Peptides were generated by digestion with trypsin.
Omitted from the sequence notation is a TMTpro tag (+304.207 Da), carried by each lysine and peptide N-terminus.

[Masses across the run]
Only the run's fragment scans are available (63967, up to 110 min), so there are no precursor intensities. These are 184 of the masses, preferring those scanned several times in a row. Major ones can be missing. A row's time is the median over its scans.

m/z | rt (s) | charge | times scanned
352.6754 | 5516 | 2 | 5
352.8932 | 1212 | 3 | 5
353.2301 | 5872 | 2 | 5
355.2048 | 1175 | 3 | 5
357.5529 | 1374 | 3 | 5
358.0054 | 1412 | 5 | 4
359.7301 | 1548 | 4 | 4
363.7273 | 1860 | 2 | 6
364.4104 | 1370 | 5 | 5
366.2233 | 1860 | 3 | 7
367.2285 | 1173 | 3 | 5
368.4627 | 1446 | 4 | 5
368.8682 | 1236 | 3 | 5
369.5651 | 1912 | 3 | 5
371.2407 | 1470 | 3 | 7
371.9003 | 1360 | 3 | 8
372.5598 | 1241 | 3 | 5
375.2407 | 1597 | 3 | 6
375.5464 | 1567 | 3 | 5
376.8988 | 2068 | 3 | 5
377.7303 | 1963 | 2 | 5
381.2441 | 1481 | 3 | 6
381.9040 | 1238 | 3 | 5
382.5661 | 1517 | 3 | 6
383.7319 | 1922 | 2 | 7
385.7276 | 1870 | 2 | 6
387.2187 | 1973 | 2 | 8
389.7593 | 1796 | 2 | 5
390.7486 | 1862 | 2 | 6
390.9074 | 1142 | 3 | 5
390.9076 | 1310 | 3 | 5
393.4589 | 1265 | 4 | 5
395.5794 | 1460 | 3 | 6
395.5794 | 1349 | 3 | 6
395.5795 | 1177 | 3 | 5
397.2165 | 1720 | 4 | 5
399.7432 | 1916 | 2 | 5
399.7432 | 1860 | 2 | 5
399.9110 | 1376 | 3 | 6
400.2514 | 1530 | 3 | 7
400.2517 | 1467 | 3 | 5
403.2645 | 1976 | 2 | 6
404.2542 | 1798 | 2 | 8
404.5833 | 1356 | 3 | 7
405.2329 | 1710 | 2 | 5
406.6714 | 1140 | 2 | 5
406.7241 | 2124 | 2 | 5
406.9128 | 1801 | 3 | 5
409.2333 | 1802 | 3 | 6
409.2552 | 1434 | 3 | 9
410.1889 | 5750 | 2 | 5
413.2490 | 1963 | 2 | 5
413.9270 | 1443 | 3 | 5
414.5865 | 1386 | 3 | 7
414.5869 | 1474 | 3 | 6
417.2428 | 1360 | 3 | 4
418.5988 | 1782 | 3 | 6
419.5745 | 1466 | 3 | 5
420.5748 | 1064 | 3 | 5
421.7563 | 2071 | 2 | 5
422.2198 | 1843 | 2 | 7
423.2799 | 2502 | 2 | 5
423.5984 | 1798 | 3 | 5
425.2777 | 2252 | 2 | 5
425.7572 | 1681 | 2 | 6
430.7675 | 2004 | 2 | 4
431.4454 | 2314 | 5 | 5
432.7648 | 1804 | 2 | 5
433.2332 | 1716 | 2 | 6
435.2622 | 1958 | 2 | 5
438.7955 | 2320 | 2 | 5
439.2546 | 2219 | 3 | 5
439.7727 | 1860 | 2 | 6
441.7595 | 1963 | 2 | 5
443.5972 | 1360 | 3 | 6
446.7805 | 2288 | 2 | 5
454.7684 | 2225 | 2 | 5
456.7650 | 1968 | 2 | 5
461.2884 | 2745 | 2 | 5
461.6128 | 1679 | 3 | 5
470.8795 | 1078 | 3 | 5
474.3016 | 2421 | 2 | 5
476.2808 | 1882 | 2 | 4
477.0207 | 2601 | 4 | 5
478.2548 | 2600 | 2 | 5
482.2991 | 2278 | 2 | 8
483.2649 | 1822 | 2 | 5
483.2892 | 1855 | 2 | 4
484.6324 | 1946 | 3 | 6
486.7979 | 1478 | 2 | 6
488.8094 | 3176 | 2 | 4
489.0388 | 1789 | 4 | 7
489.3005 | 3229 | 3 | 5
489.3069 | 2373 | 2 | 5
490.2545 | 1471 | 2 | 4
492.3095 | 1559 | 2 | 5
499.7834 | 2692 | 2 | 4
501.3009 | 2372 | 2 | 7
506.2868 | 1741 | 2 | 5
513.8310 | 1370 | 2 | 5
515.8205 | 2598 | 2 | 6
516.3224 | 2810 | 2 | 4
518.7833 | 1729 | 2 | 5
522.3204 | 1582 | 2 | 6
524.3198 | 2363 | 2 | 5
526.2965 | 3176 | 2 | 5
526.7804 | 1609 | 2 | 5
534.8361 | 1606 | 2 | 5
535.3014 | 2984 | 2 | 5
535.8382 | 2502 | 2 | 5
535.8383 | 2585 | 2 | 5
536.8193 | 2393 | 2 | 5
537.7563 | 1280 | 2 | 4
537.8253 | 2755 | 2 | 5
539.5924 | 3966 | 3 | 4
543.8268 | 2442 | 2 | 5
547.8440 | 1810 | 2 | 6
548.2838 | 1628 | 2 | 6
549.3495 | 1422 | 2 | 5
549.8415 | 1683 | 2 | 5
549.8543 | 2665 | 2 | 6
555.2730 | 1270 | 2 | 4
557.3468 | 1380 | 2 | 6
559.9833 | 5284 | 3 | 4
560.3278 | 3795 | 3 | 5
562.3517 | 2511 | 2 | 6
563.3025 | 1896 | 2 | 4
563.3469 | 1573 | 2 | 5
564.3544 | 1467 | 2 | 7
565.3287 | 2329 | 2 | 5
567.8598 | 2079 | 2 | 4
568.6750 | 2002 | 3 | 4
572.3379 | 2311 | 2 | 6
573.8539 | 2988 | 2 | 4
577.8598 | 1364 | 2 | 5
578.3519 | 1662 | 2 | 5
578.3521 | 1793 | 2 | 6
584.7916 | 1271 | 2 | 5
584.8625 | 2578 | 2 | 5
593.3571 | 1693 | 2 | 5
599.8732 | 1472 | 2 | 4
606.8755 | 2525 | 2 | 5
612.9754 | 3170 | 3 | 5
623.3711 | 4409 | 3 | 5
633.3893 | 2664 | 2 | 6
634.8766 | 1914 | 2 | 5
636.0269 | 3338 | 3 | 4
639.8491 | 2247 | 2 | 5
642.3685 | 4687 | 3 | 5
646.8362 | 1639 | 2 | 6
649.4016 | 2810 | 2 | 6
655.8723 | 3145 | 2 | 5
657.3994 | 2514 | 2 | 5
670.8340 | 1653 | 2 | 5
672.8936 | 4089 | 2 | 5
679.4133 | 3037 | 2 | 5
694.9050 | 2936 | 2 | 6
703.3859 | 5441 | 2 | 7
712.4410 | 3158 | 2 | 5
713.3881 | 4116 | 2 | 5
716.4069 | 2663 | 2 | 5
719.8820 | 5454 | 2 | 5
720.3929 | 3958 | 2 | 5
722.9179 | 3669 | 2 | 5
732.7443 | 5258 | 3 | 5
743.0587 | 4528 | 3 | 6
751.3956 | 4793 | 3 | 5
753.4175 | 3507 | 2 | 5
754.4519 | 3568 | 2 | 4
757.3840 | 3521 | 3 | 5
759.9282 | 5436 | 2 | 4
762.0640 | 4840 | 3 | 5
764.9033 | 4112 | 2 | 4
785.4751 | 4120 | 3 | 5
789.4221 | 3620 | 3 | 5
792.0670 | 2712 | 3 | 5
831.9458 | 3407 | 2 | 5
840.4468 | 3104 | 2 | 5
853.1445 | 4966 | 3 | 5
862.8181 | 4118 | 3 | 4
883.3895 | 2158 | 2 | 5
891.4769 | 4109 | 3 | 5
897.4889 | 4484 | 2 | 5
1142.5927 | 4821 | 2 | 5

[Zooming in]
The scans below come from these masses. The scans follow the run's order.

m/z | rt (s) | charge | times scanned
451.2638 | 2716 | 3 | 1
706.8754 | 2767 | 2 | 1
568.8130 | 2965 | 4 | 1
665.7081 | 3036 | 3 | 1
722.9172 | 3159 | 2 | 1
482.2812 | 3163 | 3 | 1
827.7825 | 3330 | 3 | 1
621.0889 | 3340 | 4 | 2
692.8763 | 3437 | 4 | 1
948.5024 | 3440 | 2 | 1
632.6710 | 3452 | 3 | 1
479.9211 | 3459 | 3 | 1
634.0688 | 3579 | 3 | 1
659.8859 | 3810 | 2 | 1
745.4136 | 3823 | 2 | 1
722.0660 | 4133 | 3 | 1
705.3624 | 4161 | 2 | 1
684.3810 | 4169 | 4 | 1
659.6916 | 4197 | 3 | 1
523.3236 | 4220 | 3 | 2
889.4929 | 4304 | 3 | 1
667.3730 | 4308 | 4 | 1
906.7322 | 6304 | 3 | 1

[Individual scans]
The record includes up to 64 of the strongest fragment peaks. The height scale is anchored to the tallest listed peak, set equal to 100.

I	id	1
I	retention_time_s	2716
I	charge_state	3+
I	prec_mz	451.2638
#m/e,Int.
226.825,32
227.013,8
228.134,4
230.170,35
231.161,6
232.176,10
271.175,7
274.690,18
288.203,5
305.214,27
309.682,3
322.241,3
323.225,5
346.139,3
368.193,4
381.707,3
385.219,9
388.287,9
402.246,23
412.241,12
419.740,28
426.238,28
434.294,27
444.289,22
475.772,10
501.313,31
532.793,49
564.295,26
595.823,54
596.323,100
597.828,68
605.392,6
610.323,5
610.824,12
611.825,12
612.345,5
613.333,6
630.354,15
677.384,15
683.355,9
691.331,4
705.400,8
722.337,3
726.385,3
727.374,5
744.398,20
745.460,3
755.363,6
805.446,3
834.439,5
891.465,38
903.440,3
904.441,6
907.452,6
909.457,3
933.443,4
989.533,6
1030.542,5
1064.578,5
Ranking:
* RFNEVNIR	almost certain, 99%
Peak identities: 231.161 is b1(2+); 271.175 is y2-NH3; 288.203 is y2; 305.214 is whole tag; 385.219 is y3-NH3; 402.246 is y3; 426.238 is b4(2+); 475.772 is b5(2+); 501.313 is y4; 532.793 is b6(2+); 612.345 is y5-H2O; 613.333 is y5-NH3; 630.354 is y5; 705.400 is b3-NH3; 726.385 is y6-H2O; 727.374 is y6-NH3; 744.398 is y6; 834.439 is b4-NH3; 891.465 is y7; 1064.578 is b6

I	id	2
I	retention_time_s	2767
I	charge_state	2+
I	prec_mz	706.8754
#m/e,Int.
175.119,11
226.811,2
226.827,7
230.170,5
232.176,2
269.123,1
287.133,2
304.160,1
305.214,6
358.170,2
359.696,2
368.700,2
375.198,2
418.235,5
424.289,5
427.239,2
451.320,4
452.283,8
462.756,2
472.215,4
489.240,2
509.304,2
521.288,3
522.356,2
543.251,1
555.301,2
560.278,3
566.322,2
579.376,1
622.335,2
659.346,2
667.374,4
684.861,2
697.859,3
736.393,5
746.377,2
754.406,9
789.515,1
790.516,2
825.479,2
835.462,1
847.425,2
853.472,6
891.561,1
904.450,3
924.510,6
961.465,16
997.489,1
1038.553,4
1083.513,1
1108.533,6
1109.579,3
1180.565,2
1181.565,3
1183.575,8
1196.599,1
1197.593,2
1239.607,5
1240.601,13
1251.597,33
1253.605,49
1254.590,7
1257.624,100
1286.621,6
Ranking:
* FGGTSVANAER	almost certain, 99%
Peak identities: 175.119 is y1; 287.133 is y2-NH3; 304.160 is y2; 305.214 is whole tag; 358.170 is y3-NH3; 375.198 is y3; 424.289 is a1; 452.283 is b1; 472.215 is y4-NH3; 489.240 is y4; 509.304 is b2; 543.251 is y5-NH3; 560.278 is y5; 566.322 is b3; 659.346 is y6; 667.374 is b4; 736.393 is b5-H2O; 746.377 is y7; 754.406 is b5; 825.479 is a6; 835.462 is b6-H2O; 847.425 is y8; 853.472 is b6; 904.450 is y9; 924.510 is b7; 961.465 is y10; 1038.553 is b8; 1109.579 is b9

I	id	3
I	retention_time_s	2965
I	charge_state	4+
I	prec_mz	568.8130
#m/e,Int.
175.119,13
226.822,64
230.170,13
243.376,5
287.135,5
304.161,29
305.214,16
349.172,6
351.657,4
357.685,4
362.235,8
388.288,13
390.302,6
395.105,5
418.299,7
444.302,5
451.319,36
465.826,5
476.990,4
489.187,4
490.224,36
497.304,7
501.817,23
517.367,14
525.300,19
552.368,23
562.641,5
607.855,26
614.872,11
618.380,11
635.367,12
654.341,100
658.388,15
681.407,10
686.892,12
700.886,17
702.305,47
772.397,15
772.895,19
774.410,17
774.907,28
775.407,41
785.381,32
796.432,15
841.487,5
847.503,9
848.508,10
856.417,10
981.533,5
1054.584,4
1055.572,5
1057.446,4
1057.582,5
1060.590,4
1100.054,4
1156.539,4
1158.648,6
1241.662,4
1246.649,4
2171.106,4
Ranking:
* GYEMATSKDETK	almost certain, 99%
Peak identities: 305.214 is whole tag; 362.235 is b1; 451.319 is y1; 497.304 is a2; 525.300 is b2; 552.368 is y2; 614.872 is y5(2+); 635.367 is internal SKD; 654.341 is b3; 658.388 is y6(2+); 681.407 is y3; 785.381 is b4; 796.432 is y4; 856.417 is b5

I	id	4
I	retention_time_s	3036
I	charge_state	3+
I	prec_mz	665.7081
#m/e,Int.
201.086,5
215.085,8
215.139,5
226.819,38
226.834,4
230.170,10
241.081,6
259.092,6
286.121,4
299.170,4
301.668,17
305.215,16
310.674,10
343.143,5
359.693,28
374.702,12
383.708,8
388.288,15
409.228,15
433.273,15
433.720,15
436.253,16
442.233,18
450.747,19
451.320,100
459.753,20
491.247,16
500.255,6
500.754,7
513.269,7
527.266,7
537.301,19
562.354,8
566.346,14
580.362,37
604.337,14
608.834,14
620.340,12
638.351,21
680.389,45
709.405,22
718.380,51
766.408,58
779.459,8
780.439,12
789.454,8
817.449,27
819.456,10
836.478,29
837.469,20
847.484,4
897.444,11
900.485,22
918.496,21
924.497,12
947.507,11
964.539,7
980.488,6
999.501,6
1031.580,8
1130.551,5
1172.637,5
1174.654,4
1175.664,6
Ranking:
* QGNNVTLQGVNDK	almost certain, 99%
Peak identities: 299.170 is internal LQG; 305.215 is whole tag; 433.273 is b1; 451.320 is y1; 566.346 is y2; 604.337 is b3; 680.389 is y3; 718.380 is b4; 779.459 is y4; 789.454 is a5; 817.449 is b5; 819.456 is y5-NH3; 836.478 is y5; 900.485 is b6-H2O; 918.496 is b6; 947.507 is y6-NH3; 964.539 is y6; 1031.580 is b7
Likely interfering peptide: MTTQMTASGAEEK (3+, m/z 665.01): 537.301 is b2; 580.362 is y2; 638.351 is b3; 709.405 is y3; 766.408 is b4; 780.439 is y4; 897.444 is b5; 924.497 is y6

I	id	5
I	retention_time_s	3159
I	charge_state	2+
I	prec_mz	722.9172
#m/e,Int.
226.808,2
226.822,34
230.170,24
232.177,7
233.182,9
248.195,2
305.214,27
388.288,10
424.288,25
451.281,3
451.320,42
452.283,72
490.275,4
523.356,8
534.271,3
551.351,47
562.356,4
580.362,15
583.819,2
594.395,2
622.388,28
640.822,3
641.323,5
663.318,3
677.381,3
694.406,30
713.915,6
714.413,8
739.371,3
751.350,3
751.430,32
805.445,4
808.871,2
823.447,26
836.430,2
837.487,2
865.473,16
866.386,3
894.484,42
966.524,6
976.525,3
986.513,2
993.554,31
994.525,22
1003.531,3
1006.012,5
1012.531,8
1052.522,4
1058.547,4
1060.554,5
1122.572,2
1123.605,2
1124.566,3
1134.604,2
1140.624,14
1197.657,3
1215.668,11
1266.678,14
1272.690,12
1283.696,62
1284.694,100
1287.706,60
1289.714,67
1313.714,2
Ranking:
* FVAENEK	almost certain, 99%
Peak identities: 305.214 is whole tag; 424.288 is a1; 451.320 is y1; 452.283 is b1; 523.356 is a2; 551.351 is b2; 562.356 is y2-H2O; 580.362 is y2; 594.395 is a3; 622.388 is b3; 677.381 is y3-NH3; 694.406 is y3; 713.915 is p-H2O(2+); 714.413 is p-H2O(2+) iso1; 751.430 is b4; 805.445 is y4-H2O; 823.447 is y4; 865.473 is b5; 894.484 is y5; 966.524 is a6; 993.554 is y6; 994.525 is b6

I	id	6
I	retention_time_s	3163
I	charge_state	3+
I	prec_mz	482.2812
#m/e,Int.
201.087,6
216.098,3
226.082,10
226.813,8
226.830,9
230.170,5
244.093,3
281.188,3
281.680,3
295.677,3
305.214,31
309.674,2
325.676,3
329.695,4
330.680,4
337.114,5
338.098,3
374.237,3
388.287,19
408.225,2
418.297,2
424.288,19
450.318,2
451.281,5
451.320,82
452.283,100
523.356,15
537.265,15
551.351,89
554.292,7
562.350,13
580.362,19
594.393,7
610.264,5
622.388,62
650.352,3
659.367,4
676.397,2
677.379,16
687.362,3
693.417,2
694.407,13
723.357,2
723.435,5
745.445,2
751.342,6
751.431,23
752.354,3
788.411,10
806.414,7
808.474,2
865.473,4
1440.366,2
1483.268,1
The same neutral mass as scan 5, in a different charge state and at about the same time. The peaks in common include that scan's b1, b2, b3, b4, b5, y1, y2 and y3.
Ranking:
* FVAENEK	almost certain, 98%
Peak identities: 201.087 is internal AE; 216.098 is internal EN-CO; 226.082 is internal EN-H2O; 244.093 is internal EN; 281.680 is y2-H2O(2+); 305.214 is whole tag; 424.288 is a1; 451.320 is y1; 452.283 is b1; 523.356 is a2; 551.351 is b2; 562.350 is y2-H2O; 580.362 is y2; 594.393 is a3; 622.388 is b3; 676.397 is y3-H2O; 677.379 is y3-NH3; 694.407 is y3; 723.435 is a4; 751.431 is b4; 806.414 is y4-NH3; 865.473 is b5

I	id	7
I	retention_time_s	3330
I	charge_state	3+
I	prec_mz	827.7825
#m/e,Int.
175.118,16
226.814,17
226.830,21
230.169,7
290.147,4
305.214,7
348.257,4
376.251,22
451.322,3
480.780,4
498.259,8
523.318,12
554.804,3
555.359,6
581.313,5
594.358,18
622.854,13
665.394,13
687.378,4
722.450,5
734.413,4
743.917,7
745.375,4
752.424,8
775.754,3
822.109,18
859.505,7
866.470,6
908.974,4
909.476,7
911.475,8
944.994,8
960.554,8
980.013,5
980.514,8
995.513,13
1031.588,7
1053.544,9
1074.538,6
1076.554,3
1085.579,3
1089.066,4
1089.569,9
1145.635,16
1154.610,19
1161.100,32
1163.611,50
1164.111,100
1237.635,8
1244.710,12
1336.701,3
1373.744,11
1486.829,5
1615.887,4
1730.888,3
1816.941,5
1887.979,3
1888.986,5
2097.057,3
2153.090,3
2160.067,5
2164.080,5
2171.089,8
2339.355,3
Ranking:
* AFAASNELEVNATHKDR	almost certain, 99%
Peak identities: 175.118 is y1; 290.147 is y2; 305.214 is whole tag; 348.257 is a1; 376.251 is b1; 480.780 is y5(2+); 523.318 is b2; 594.358 is b3; 622.854 is y8(2+); 665.394 is b4; 687.378 is y9(2+); 722.450 is y3; 734.413 is b5-H2O; 743.917 is y10(2+); 752.424 is b5; 822.109 is p-NH3(3+); 859.505 is y4; 866.470 is b6; 908.974 is y13(2+); 909.476 is y13(2+) iso1; 960.554 is y5; 980.013 is y15(2+); 980.514 is y15(2+) iso1; 995.513 is b7; 1031.588 is y6; 1053.544 is y16(2+); 1145.635 is y7; 1237.635 is b9; 1244.710 is y8; 1336.701 is b10; 1373.744 is y9; 1486.829 is y10; 1615.887 is y11; 1816.941 is y13; 1887.979 is y14; 1888.986 is y14 iso1

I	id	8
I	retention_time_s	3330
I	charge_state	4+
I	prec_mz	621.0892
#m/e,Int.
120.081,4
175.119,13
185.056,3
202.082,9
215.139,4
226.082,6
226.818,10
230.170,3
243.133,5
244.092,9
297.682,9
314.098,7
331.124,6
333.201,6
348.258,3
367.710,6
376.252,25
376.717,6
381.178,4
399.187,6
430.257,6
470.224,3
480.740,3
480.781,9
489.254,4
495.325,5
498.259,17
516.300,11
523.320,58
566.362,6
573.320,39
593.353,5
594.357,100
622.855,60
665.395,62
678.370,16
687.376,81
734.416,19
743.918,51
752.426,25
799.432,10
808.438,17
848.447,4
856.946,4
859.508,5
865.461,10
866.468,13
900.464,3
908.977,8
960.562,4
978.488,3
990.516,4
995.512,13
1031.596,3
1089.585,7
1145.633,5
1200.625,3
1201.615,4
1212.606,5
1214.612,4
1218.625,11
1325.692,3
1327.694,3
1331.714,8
The same neutral mass as scan 7, at another charge and at about the same time. Recurring here: that scan's y5, y5(2+), y6, y7, y8(2+), y9(2+), y10(2+) and y13(2+).
Ranking:
* AFAASNELEVNATHKDR	almost certain, 99%
Peak identities: 120.081 is F immonium; 175.119 is y1; 202.082 is internal SN; 215.139 is internal EL-CO; 226.082 is internal NE-H2O; 243.133 is internal EL; 244.092 is internal NE; 331.124 is internal SNE; 348.258 is a1; 376.252 is b1; 430.257 is y4(2+); 480.781 is y5(2+); 495.325 is a2; 516.300 is y6(2+); 523.320 is b2; 566.362 is a3; 573.320 is y7(2+); 594.357 is b3; 622.855 is y8(2+); 665.395 is b4; 678.370 is y9-H2O(2+); 687.376 is y9(2+); 734.416 is b5-H2O; 743.918 is y10(2+); 752.426 is b5; 799.432 is y11-H2O(2+); 808.438 is y11(2+); 856.946 is y12-NH3(2+); 859.508 is y4; 865.461 is y12(2+); 866.468 is b6; 900.464 is y13-NH3(2+); 908.977 is y13(2+); 960.562 is y5; 978.488 is b7-NH3; 995.512 is b7; 1031.596 is y6; 1145.633 is y7

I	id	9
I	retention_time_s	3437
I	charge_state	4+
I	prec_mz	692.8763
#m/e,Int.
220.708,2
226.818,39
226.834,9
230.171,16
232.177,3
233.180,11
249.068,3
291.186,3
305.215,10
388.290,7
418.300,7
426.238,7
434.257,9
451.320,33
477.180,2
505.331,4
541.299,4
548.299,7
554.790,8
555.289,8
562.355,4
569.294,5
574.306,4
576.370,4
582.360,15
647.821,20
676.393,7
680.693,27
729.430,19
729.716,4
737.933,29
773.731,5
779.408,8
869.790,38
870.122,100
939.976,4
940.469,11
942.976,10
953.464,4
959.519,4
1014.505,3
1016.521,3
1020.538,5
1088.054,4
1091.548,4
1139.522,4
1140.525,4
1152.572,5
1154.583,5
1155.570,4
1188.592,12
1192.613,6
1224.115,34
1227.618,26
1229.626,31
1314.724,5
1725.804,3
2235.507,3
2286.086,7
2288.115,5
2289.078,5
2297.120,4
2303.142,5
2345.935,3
Ranking:
* ENFRQEGEPTKDFMK	almost certain, 99%
Peak identities: 305.215 is whole tag; 426.238 is b4(2+); 434.257 is b1; 451.320 is y1; 548.299 is b2; 554.790 is b6(2+); 555.289 is b6(2+) iso1; 582.360 is y2; 647.821 is b8(2+); 680.693 is b12(3+); 729.430 is y3; 729.716 is b13(3+); 737.933 is y7(2+); 959.519 is y11(2+); 1020.538 is b12(2+); 1091.548 is b6-NH3

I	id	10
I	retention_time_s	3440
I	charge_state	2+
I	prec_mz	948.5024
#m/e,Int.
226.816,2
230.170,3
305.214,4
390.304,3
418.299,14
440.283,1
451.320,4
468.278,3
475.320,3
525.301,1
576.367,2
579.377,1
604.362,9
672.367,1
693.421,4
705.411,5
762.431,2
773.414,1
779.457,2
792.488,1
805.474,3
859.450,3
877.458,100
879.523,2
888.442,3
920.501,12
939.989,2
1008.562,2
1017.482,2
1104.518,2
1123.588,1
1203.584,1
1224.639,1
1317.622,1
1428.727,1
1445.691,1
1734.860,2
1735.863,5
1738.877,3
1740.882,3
Ranking:
* YGFTDESVNQK	almost certain, 99%
Peak identities: 305.214 is whole tag; 440.283 is a1; 451.320 is y1; 468.278 is b1; 525.301 is b2; 579.377 is y2; 672.367 is b3; 693.421 is y3; 773.414 is b4; 792.488 is y4; 879.523 is y5; 888.442 is b5; 939.989 is p-NH3(2+); 1008.562 is y6; 1017.482 is b6; 1104.518 is b7; 1123.588 is y7; 1203.584 is b8; 1224.639 is y8; 1317.622 is b9; 1428.727 is y10; 1445.691 is b10

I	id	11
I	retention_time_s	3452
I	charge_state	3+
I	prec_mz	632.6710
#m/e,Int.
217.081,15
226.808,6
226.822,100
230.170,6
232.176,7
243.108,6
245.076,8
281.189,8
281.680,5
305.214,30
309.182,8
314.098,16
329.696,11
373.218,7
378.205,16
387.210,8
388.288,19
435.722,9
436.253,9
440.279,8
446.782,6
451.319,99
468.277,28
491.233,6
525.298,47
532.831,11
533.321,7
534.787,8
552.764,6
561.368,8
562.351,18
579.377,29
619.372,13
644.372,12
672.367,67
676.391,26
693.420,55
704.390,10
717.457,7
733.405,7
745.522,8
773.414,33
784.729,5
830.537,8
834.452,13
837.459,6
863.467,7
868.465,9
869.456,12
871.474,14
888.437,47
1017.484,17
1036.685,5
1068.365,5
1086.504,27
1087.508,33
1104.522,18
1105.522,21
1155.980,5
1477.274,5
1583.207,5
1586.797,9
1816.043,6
The same neutral mass as scan 10, in a different charge state and at about the same time. Shared peaks include that scan's b3, b4, b5, b6, b7, y1, y2 and y3.
Ranking:
* YGFTDESVNQK	almost certain, 99%
Peak identities: 217.081 is internal TD; 243.108 is internal NQ; 245.076 is internal DE; 281.680 is y2-NH3(2+); 305.214 is whole tag; 440.279 is a1; 451.319 is y1; 468.277 is b1; 525.298 is b2; 561.368 is y2-H2O; 562.351 is y2-NH3; 579.377 is y2; 644.372 is a3; 672.367 is b3; 676.391 is y3-NH3; 693.420 is y3; 773.414 is b4; 888.437 is b5; 1017.484 is b6; 1086.504 is b7-H2O; 1087.508 is b7-H2O iso1; 1104.522 is b7; 1105.522 is b7 iso1

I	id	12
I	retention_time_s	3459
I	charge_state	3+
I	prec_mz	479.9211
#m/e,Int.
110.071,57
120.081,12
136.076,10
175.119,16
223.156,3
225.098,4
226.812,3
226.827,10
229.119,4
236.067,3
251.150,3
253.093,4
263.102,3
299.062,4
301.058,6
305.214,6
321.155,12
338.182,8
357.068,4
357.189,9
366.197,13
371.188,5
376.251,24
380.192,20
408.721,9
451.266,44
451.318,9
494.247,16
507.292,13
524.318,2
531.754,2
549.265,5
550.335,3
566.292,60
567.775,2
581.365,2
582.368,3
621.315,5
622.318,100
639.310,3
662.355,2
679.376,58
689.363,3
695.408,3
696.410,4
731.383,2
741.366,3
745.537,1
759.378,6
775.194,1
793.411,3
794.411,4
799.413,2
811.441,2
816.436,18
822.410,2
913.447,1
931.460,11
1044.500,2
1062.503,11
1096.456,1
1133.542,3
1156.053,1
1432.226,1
Ranking:
* AMDHLDLYR	almost certain, 99%
Peak identities: 110.071 is H immonium; 136.076 is Y immonium; 175.119 is y1; 223.156 is internal HL-CO; 225.098 is internal DH-CO; 229.119 is internal LD; 251.150 is internal HL; 253.093 is internal DH; 305.214 is whole tag; 321.155 is y2-NH3; 338.182 is y2; 371.188 is b4-H2O(2+); 376.251 is b1; 380.192 is b4(2+); 408.721 is y6(2+); 451.266 is y3; 494.247 is b6(2+); 507.292 is b2; 531.754 is y8(2+); 549.265 is y4-NH3; 566.292 is y4; 622.318 is b3; 662.355 is y5-NH3; 679.376 is y5; 731.383 is a4; 741.366 is b4-H2O; 759.378 is b4; 799.413 is y6-NH3; 816.436 is y6; 913.447 is y7-H2O; 931.460 is y7; 1044.500 is y8-H2O; 1062.503 is y8

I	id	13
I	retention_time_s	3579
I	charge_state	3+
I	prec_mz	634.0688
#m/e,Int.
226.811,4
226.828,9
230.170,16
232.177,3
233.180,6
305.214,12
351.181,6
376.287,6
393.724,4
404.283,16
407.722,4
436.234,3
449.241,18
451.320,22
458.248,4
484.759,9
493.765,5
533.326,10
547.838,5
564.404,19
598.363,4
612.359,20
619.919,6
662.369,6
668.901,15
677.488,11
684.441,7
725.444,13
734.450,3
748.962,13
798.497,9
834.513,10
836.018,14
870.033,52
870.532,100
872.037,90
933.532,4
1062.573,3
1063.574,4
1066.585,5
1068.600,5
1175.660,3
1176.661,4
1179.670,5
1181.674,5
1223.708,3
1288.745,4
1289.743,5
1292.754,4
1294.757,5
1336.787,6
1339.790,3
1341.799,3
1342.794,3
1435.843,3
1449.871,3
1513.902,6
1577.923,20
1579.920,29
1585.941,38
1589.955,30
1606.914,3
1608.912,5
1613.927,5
Ranking:
* VEEKEILK	almost certain, 99%
Peak identities: 305.214 is whole tag; 376.287 is a1; 404.283 is b1; 451.320 is y1; 533.326 is b2; 547.838 is b4(2+); 564.404 is y2; 612.359 is b5(2+); 619.919 is y5(2+); 662.369 is b3; 668.901 is b6(2+); 677.488 is y3; 684.441 is y6(2+); 725.444 is b7(2+); 748.962 is y7(2+); 1223.708 is b5; 1336.787 is b6; 1449.871 is b7

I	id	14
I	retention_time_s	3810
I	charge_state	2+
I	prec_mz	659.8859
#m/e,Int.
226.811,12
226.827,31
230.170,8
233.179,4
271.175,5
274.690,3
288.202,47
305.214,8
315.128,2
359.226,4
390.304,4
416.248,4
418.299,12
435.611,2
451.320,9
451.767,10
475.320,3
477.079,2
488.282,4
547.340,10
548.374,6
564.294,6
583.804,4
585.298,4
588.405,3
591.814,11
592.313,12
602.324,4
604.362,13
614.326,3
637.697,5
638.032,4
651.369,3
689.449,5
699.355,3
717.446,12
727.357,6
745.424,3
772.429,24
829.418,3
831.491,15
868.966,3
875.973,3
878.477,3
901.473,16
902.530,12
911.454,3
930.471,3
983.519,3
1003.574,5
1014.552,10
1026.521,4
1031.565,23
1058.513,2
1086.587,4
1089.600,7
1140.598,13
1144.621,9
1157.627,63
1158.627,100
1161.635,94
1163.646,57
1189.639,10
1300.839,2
Ranking:
* LEGLNAEIR	almost certain, 99%
Peak identities: 271.175 is y2-NH3; 288.202 is y2; 305.214 is whole tag; 315.128 is internal NAE; 390.304 is a1; 418.299 is b1; 488.282 is y4; 547.340 is b2; 585.298 is y5-NH3; 602.324 is y5; 604.362 is b3; 651.369 is p-NH3(2+); 689.449 is a4; 717.446 is b4; 772.429 is y7; 831.491 is b5; 901.473 is y8; 902.530 is b6; 1003.574 is a7; 1031.565 is b7

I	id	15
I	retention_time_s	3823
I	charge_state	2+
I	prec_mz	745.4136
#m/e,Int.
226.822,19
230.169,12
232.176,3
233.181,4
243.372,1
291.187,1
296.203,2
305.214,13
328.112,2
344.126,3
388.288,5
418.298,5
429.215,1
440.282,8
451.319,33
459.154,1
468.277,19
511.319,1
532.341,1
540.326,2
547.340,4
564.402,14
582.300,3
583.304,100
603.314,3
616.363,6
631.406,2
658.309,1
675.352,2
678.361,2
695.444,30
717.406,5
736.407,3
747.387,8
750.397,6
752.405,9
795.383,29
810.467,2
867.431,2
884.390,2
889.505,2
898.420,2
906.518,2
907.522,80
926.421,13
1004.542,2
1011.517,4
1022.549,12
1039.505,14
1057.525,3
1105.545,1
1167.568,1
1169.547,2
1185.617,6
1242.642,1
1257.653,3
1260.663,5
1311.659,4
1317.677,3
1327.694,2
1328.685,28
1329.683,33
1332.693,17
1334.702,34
Ranking:
* YDPDMLK	almost certain, 99%
Peak identities: 305.214 is whole tag; 328.112 is internal DPD; 344.126 is internal PDM; 440.282 is a1; 451.319 is y1; 459.154 is internal DPDM; 468.277 is b1; 564.402 is y2; 583.304 is b2; 695.444 is y3; 736.407 is p-H2O(2+); 795.383 is b4; 810.467 is y4; 889.505 is y5-H2O; 907.522 is y5; 926.421 is b5; 1004.542 is y6-H2O; 1011.517 is a6; 1022.549 is y6; 1039.505 is b6

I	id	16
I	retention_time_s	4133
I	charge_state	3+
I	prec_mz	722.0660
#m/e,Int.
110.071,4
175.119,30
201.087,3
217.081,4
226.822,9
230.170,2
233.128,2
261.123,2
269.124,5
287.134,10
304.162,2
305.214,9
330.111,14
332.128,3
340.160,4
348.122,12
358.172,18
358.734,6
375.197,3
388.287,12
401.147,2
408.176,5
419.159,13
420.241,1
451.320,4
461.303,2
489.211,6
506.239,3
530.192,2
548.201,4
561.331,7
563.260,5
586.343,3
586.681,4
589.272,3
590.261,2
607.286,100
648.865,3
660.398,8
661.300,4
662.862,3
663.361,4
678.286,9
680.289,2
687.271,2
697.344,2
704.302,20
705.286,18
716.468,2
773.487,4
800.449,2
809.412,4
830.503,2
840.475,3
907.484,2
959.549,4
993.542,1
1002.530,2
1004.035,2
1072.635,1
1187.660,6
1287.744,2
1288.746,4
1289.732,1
Ranking:
* AGQVLGELDHKPYE	highly likely, 90%
Peak identities: 110.071 is H immonium; 305.214 is whole tag; 408.176 is y3; 561.331 is b3; 660.398 is b4; 662.862 is b10(2+); 663.361 is b10(2+) iso1; 773.487 is b5; 830.503 is b6; 840.475 is y4; 959.549 is b7; 1072.635 is b8; 1187.660 is b9

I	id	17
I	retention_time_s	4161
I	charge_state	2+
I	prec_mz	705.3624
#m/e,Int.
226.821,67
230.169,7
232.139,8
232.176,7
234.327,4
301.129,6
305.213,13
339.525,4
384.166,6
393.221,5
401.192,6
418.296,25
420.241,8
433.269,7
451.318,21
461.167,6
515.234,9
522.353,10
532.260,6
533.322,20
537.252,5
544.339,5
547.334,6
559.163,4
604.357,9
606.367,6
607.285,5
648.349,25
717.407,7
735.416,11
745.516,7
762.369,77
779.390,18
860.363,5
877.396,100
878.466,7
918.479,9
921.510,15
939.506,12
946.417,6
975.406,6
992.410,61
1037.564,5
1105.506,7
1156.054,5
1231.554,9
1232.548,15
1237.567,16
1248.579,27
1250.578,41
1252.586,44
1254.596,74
Ranking:
* LN[+0.9840]DMVNWGR	almost certain, 99%
Peak identities: 232.139 is y2; 301.129 is internal NW; 305.213 is whole tag; 401.192 is y3-NH3; 418.296 is b1; 461.167 is internal N[+0.9840]DMV; 515.234 is y4-NH3; 532.260 is y4; 533.322 is b2; 648.349 is b3; 762.369 is y6; 779.390 is b4; 860.363 is y7-NH3; 877.396 is y7

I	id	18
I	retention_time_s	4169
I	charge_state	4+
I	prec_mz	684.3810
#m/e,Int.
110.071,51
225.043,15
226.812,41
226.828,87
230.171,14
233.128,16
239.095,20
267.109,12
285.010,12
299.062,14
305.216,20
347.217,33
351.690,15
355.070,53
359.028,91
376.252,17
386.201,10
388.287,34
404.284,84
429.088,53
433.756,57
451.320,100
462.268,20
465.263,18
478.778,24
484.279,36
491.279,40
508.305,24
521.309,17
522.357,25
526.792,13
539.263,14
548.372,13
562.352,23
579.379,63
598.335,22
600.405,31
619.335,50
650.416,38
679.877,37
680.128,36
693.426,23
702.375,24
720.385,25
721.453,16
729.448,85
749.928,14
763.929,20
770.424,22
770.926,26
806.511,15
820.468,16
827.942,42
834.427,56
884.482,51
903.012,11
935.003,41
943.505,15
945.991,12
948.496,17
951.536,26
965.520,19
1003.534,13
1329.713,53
Ranking:
* VPVEHTLDAVNIADRYDAK	almost certain, 99%
Peak identities: 110.071 is H immonium; 305.216 is whole tag; 404.284 is b1; 433.756 is b5(2+); 451.320 is y1; 478.778 is y5(2+); 484.279 is b6(2+); 522.357 is y2; 598.335 is b8(2+); 600.405 is b3; 679.877 is p-H2O(4+); 680.128 is p-NH3(4+); 729.448 is b4; 770.424 is y11(2+); 770.926 is y11(2+) iso1; 827.942 is y12(2+); 884.482 is y13(2+); 935.003 is y14(2+); 1003.534 is y15(2+)

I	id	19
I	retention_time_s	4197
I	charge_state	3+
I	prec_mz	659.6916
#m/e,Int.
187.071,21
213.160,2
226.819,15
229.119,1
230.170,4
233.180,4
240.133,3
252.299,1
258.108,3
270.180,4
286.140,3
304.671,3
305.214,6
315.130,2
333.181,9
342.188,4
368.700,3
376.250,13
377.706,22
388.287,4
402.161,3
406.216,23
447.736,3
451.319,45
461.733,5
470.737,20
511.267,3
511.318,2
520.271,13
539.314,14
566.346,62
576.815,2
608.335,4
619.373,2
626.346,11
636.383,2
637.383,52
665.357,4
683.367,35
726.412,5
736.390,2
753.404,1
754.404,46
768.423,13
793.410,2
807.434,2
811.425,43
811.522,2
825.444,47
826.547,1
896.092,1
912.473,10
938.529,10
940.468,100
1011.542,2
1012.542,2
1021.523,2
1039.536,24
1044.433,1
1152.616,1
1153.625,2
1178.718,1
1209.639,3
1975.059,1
Ranking:
* AYSGAGEVLGMADK	almost certain, 99%
Peak identities: 187.071 is internal GE; 213.160 is internal VL; 229.119 is internal EV; 258.108 is internal AGE; 270.180 is internal VLG; 286.140 is internal GEV; 305.214 is whole tag; 315.130 is internal GAGE; 376.250 is b1; 451.319 is y1; 511.318 is a2; 539.314 is b2; 566.346 is y2; 608.335 is b3-H2O; 619.373 is y3-H2O; 626.346 is b3; 637.383 is y3; 665.357 is b4-H2O; 683.367 is b4; 726.412 is a5; 736.390 is b5-H2O; 754.404 is b5; 768.423 is y4; 793.410 is b6-H2O; 807.434 is y5-H2O; 811.425 is b6; 825.444 is y5; 912.473 is a7; 938.529 is y6; 940.468 is b7; 1011.542 is a8; 1012.542 is a8 iso1; 1021.523 is b8-H2O; 1039.536 is b8; 1152.616 is b9; 1153.625 is b9 iso1; 1209.639 is b10

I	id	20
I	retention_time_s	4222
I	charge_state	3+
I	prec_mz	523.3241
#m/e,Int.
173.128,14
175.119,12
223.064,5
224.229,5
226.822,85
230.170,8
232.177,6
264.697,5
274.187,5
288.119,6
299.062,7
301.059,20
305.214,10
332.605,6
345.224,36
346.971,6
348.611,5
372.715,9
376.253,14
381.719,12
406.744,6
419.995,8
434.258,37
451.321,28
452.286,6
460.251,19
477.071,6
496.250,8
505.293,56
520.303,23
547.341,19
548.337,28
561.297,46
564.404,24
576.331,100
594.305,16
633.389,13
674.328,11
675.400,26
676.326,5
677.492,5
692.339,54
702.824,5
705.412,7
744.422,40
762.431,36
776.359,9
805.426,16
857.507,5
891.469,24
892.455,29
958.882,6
Ranking:
* SQLEEIIK	almost certain, 98%
Peak identities: 305.214 is whole tag; 451.321 is y1; 520.303 is b2; 564.404 is y2; 633.389 is b3; 677.492 is y3; 744.422 is b4-H2O; 762.431 is b4; 891.469 is b5
Likely interfering peptide: AEAVSIMTDAVR (3+, m/z 522.95): 175.119 is y1; 274.187 is y2; 345.224 is y3; 460.251 is y4; 505.293 is b2; 561.297 is y5; 576.331 is b3; 675.400 is b4; 692.339 is y6; 805.426 is y7; 892.455 is y8

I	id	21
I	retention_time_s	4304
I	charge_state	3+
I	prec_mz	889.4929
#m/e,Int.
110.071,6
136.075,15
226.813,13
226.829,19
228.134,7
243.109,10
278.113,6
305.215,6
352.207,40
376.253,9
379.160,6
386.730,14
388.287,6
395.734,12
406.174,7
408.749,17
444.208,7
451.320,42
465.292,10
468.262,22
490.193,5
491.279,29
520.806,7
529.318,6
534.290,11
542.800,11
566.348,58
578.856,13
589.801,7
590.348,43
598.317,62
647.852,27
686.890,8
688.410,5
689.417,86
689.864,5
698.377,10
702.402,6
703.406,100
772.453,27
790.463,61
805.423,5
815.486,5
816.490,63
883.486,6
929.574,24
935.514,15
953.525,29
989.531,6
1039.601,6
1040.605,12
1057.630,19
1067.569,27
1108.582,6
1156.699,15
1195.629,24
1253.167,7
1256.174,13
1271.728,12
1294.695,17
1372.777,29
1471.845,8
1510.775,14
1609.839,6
Ranking:
* ADVVTYNQVTDVQILHDK	almost certain, 99%
Peak identities: 110.071 is H immonium; 136.075 is Y immonium; 228.134 is internal QV; 243.109 is internal NQ; 278.113 is internal YN; 305.215 is whole tag; 352.207 is y3(2+); 376.253 is b1; 379.160 is internal TYN; 406.174 is internal YNQ; 408.749 is y4(2+); 444.208 is internal QVTD; 451.320 is y1; 465.292 is y5(2+); 491.279 is b2; 520.806 is y6-NH3(2+); 529.318 is y6(2+); 566.348 is y2; 578.856 is y7(2+); 590.348 is b3; 686.890 is y9(2+); 689.417 is b4; 703.406 is y3; 772.453 is b5-H2O; 790.463 is b5; 816.490 is y4; 883.486 is p-H2O(3+); 929.574 is y5; 935.514 is b6-H2O; 953.525 is b6; 989.531 is y14(2+); 1040.605 is y6-NH3; 1057.630 is y6; 1067.569 is b7; 1108.582 is b17(2+); 1156.699 is y7; 1195.629 is b8; 1271.728 is y8; 1294.695 is b9; 1372.777 is y9; 1471.845 is y10; 1510.775 is b11; 1609.839 is b12

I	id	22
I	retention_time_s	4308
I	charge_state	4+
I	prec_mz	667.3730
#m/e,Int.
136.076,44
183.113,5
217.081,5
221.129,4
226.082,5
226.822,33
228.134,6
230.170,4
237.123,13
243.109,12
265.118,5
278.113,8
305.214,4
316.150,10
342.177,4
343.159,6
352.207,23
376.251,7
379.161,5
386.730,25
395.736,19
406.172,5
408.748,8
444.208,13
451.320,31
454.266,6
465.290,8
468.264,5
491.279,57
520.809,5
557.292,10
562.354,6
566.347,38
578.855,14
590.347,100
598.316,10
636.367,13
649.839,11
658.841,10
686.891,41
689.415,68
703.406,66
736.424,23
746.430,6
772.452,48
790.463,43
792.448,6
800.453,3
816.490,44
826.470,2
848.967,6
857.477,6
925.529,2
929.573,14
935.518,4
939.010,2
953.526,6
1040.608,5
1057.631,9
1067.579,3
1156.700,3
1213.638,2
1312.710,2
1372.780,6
Same neutral mass as scan 21, at another charge and at about the same time. Shared peaks include that scan's y4(2+), y5, y5(2+), y6, y7, y7(2+), y9 and y9(2+).
Ranking:
* ADVVTYNQVTDVQILHDK	almost certain, 99%
Peak identities: 136.076 is Y immonium; 217.081 is internal TD; 228.134 is internal QV; 237.123 is internal TY-CO; 243.109 is internal NQ; 265.118 is internal TY; 278.113 is internal YN; 305.214 is whole tag; 316.150 is internal VTD; 342.177 is internal NQV; 343.159 is internal DVQ; 352.207 is y3(2+); 376.251 is b1; 379.161 is internal TYN; 406.172 is internal YNQ; 408.748 is y4(2+); 444.208 is internal QVTD; 451.320 is y1; 465.290 is y5(2+); 491.279 is b2; 520.809 is y6-NH3(2+); 562.354 is a3; 566.347 is y2; 578.855 is y7(2+); 590.347 is b3; 636.367 is y8(2+); 686.891 is y9(2+); 689.415 is b4; 703.406 is y3; 736.424 is y10(2+); 772.452 is b5-H2O; 790.463 is b5; 800.453 is y11(2+); 816.490 is y4; 848.967 is y12-NH3(2+); 857.477 is y12(2+); 925.529 is a6; 929.573 is y5; 935.518 is b6-H2O; 939.010 is y13(2+); 953.526 is b6; 1040.608 is y6-NH3; 1057.631 is y6; 1067.579 is b7; 1156.700 is y7; 1372.780 is y9

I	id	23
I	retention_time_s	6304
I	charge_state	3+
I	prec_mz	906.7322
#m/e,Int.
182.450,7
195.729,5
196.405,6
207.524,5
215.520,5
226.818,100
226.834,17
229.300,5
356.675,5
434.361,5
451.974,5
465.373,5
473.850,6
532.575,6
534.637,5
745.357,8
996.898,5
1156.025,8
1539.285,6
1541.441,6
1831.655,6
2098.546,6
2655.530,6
Ranking: no reliable match

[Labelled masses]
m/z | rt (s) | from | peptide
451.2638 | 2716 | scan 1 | RFNEVNIR
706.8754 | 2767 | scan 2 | FGGTSVANAER
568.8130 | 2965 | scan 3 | GYEMATSKDETK
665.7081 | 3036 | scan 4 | QGNNVTLQGVNDK
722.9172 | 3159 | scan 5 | FVAENEK
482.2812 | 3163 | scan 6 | FVAENEK
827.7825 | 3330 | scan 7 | AFAASNELEVNATHKDR
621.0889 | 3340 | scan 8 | AFAASNELEVNATHKDR
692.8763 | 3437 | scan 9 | ENFRQEGEPTKDFMK
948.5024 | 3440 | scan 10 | YGFTDESVNQK
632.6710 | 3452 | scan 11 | YGFTDESVNQK
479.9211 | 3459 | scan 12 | AMDHLDLYR
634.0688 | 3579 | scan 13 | VEEKEILK
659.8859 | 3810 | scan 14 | LEGLNAEIR
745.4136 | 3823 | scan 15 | YDPDMLK
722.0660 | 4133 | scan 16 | AGQVLGELDHKPYE
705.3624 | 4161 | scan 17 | LN[+0.9840]DMVNWGR
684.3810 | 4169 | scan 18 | VPVEHTLDAVNIADRYDAK
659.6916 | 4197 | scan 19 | AYSGAGEVLGMADK
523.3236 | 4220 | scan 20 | SQLEEIIK
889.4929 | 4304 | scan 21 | ADVVTYNQVTDVQILHDK
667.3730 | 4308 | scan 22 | ADVVTYNQVTDVQILHDK
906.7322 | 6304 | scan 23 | not assigned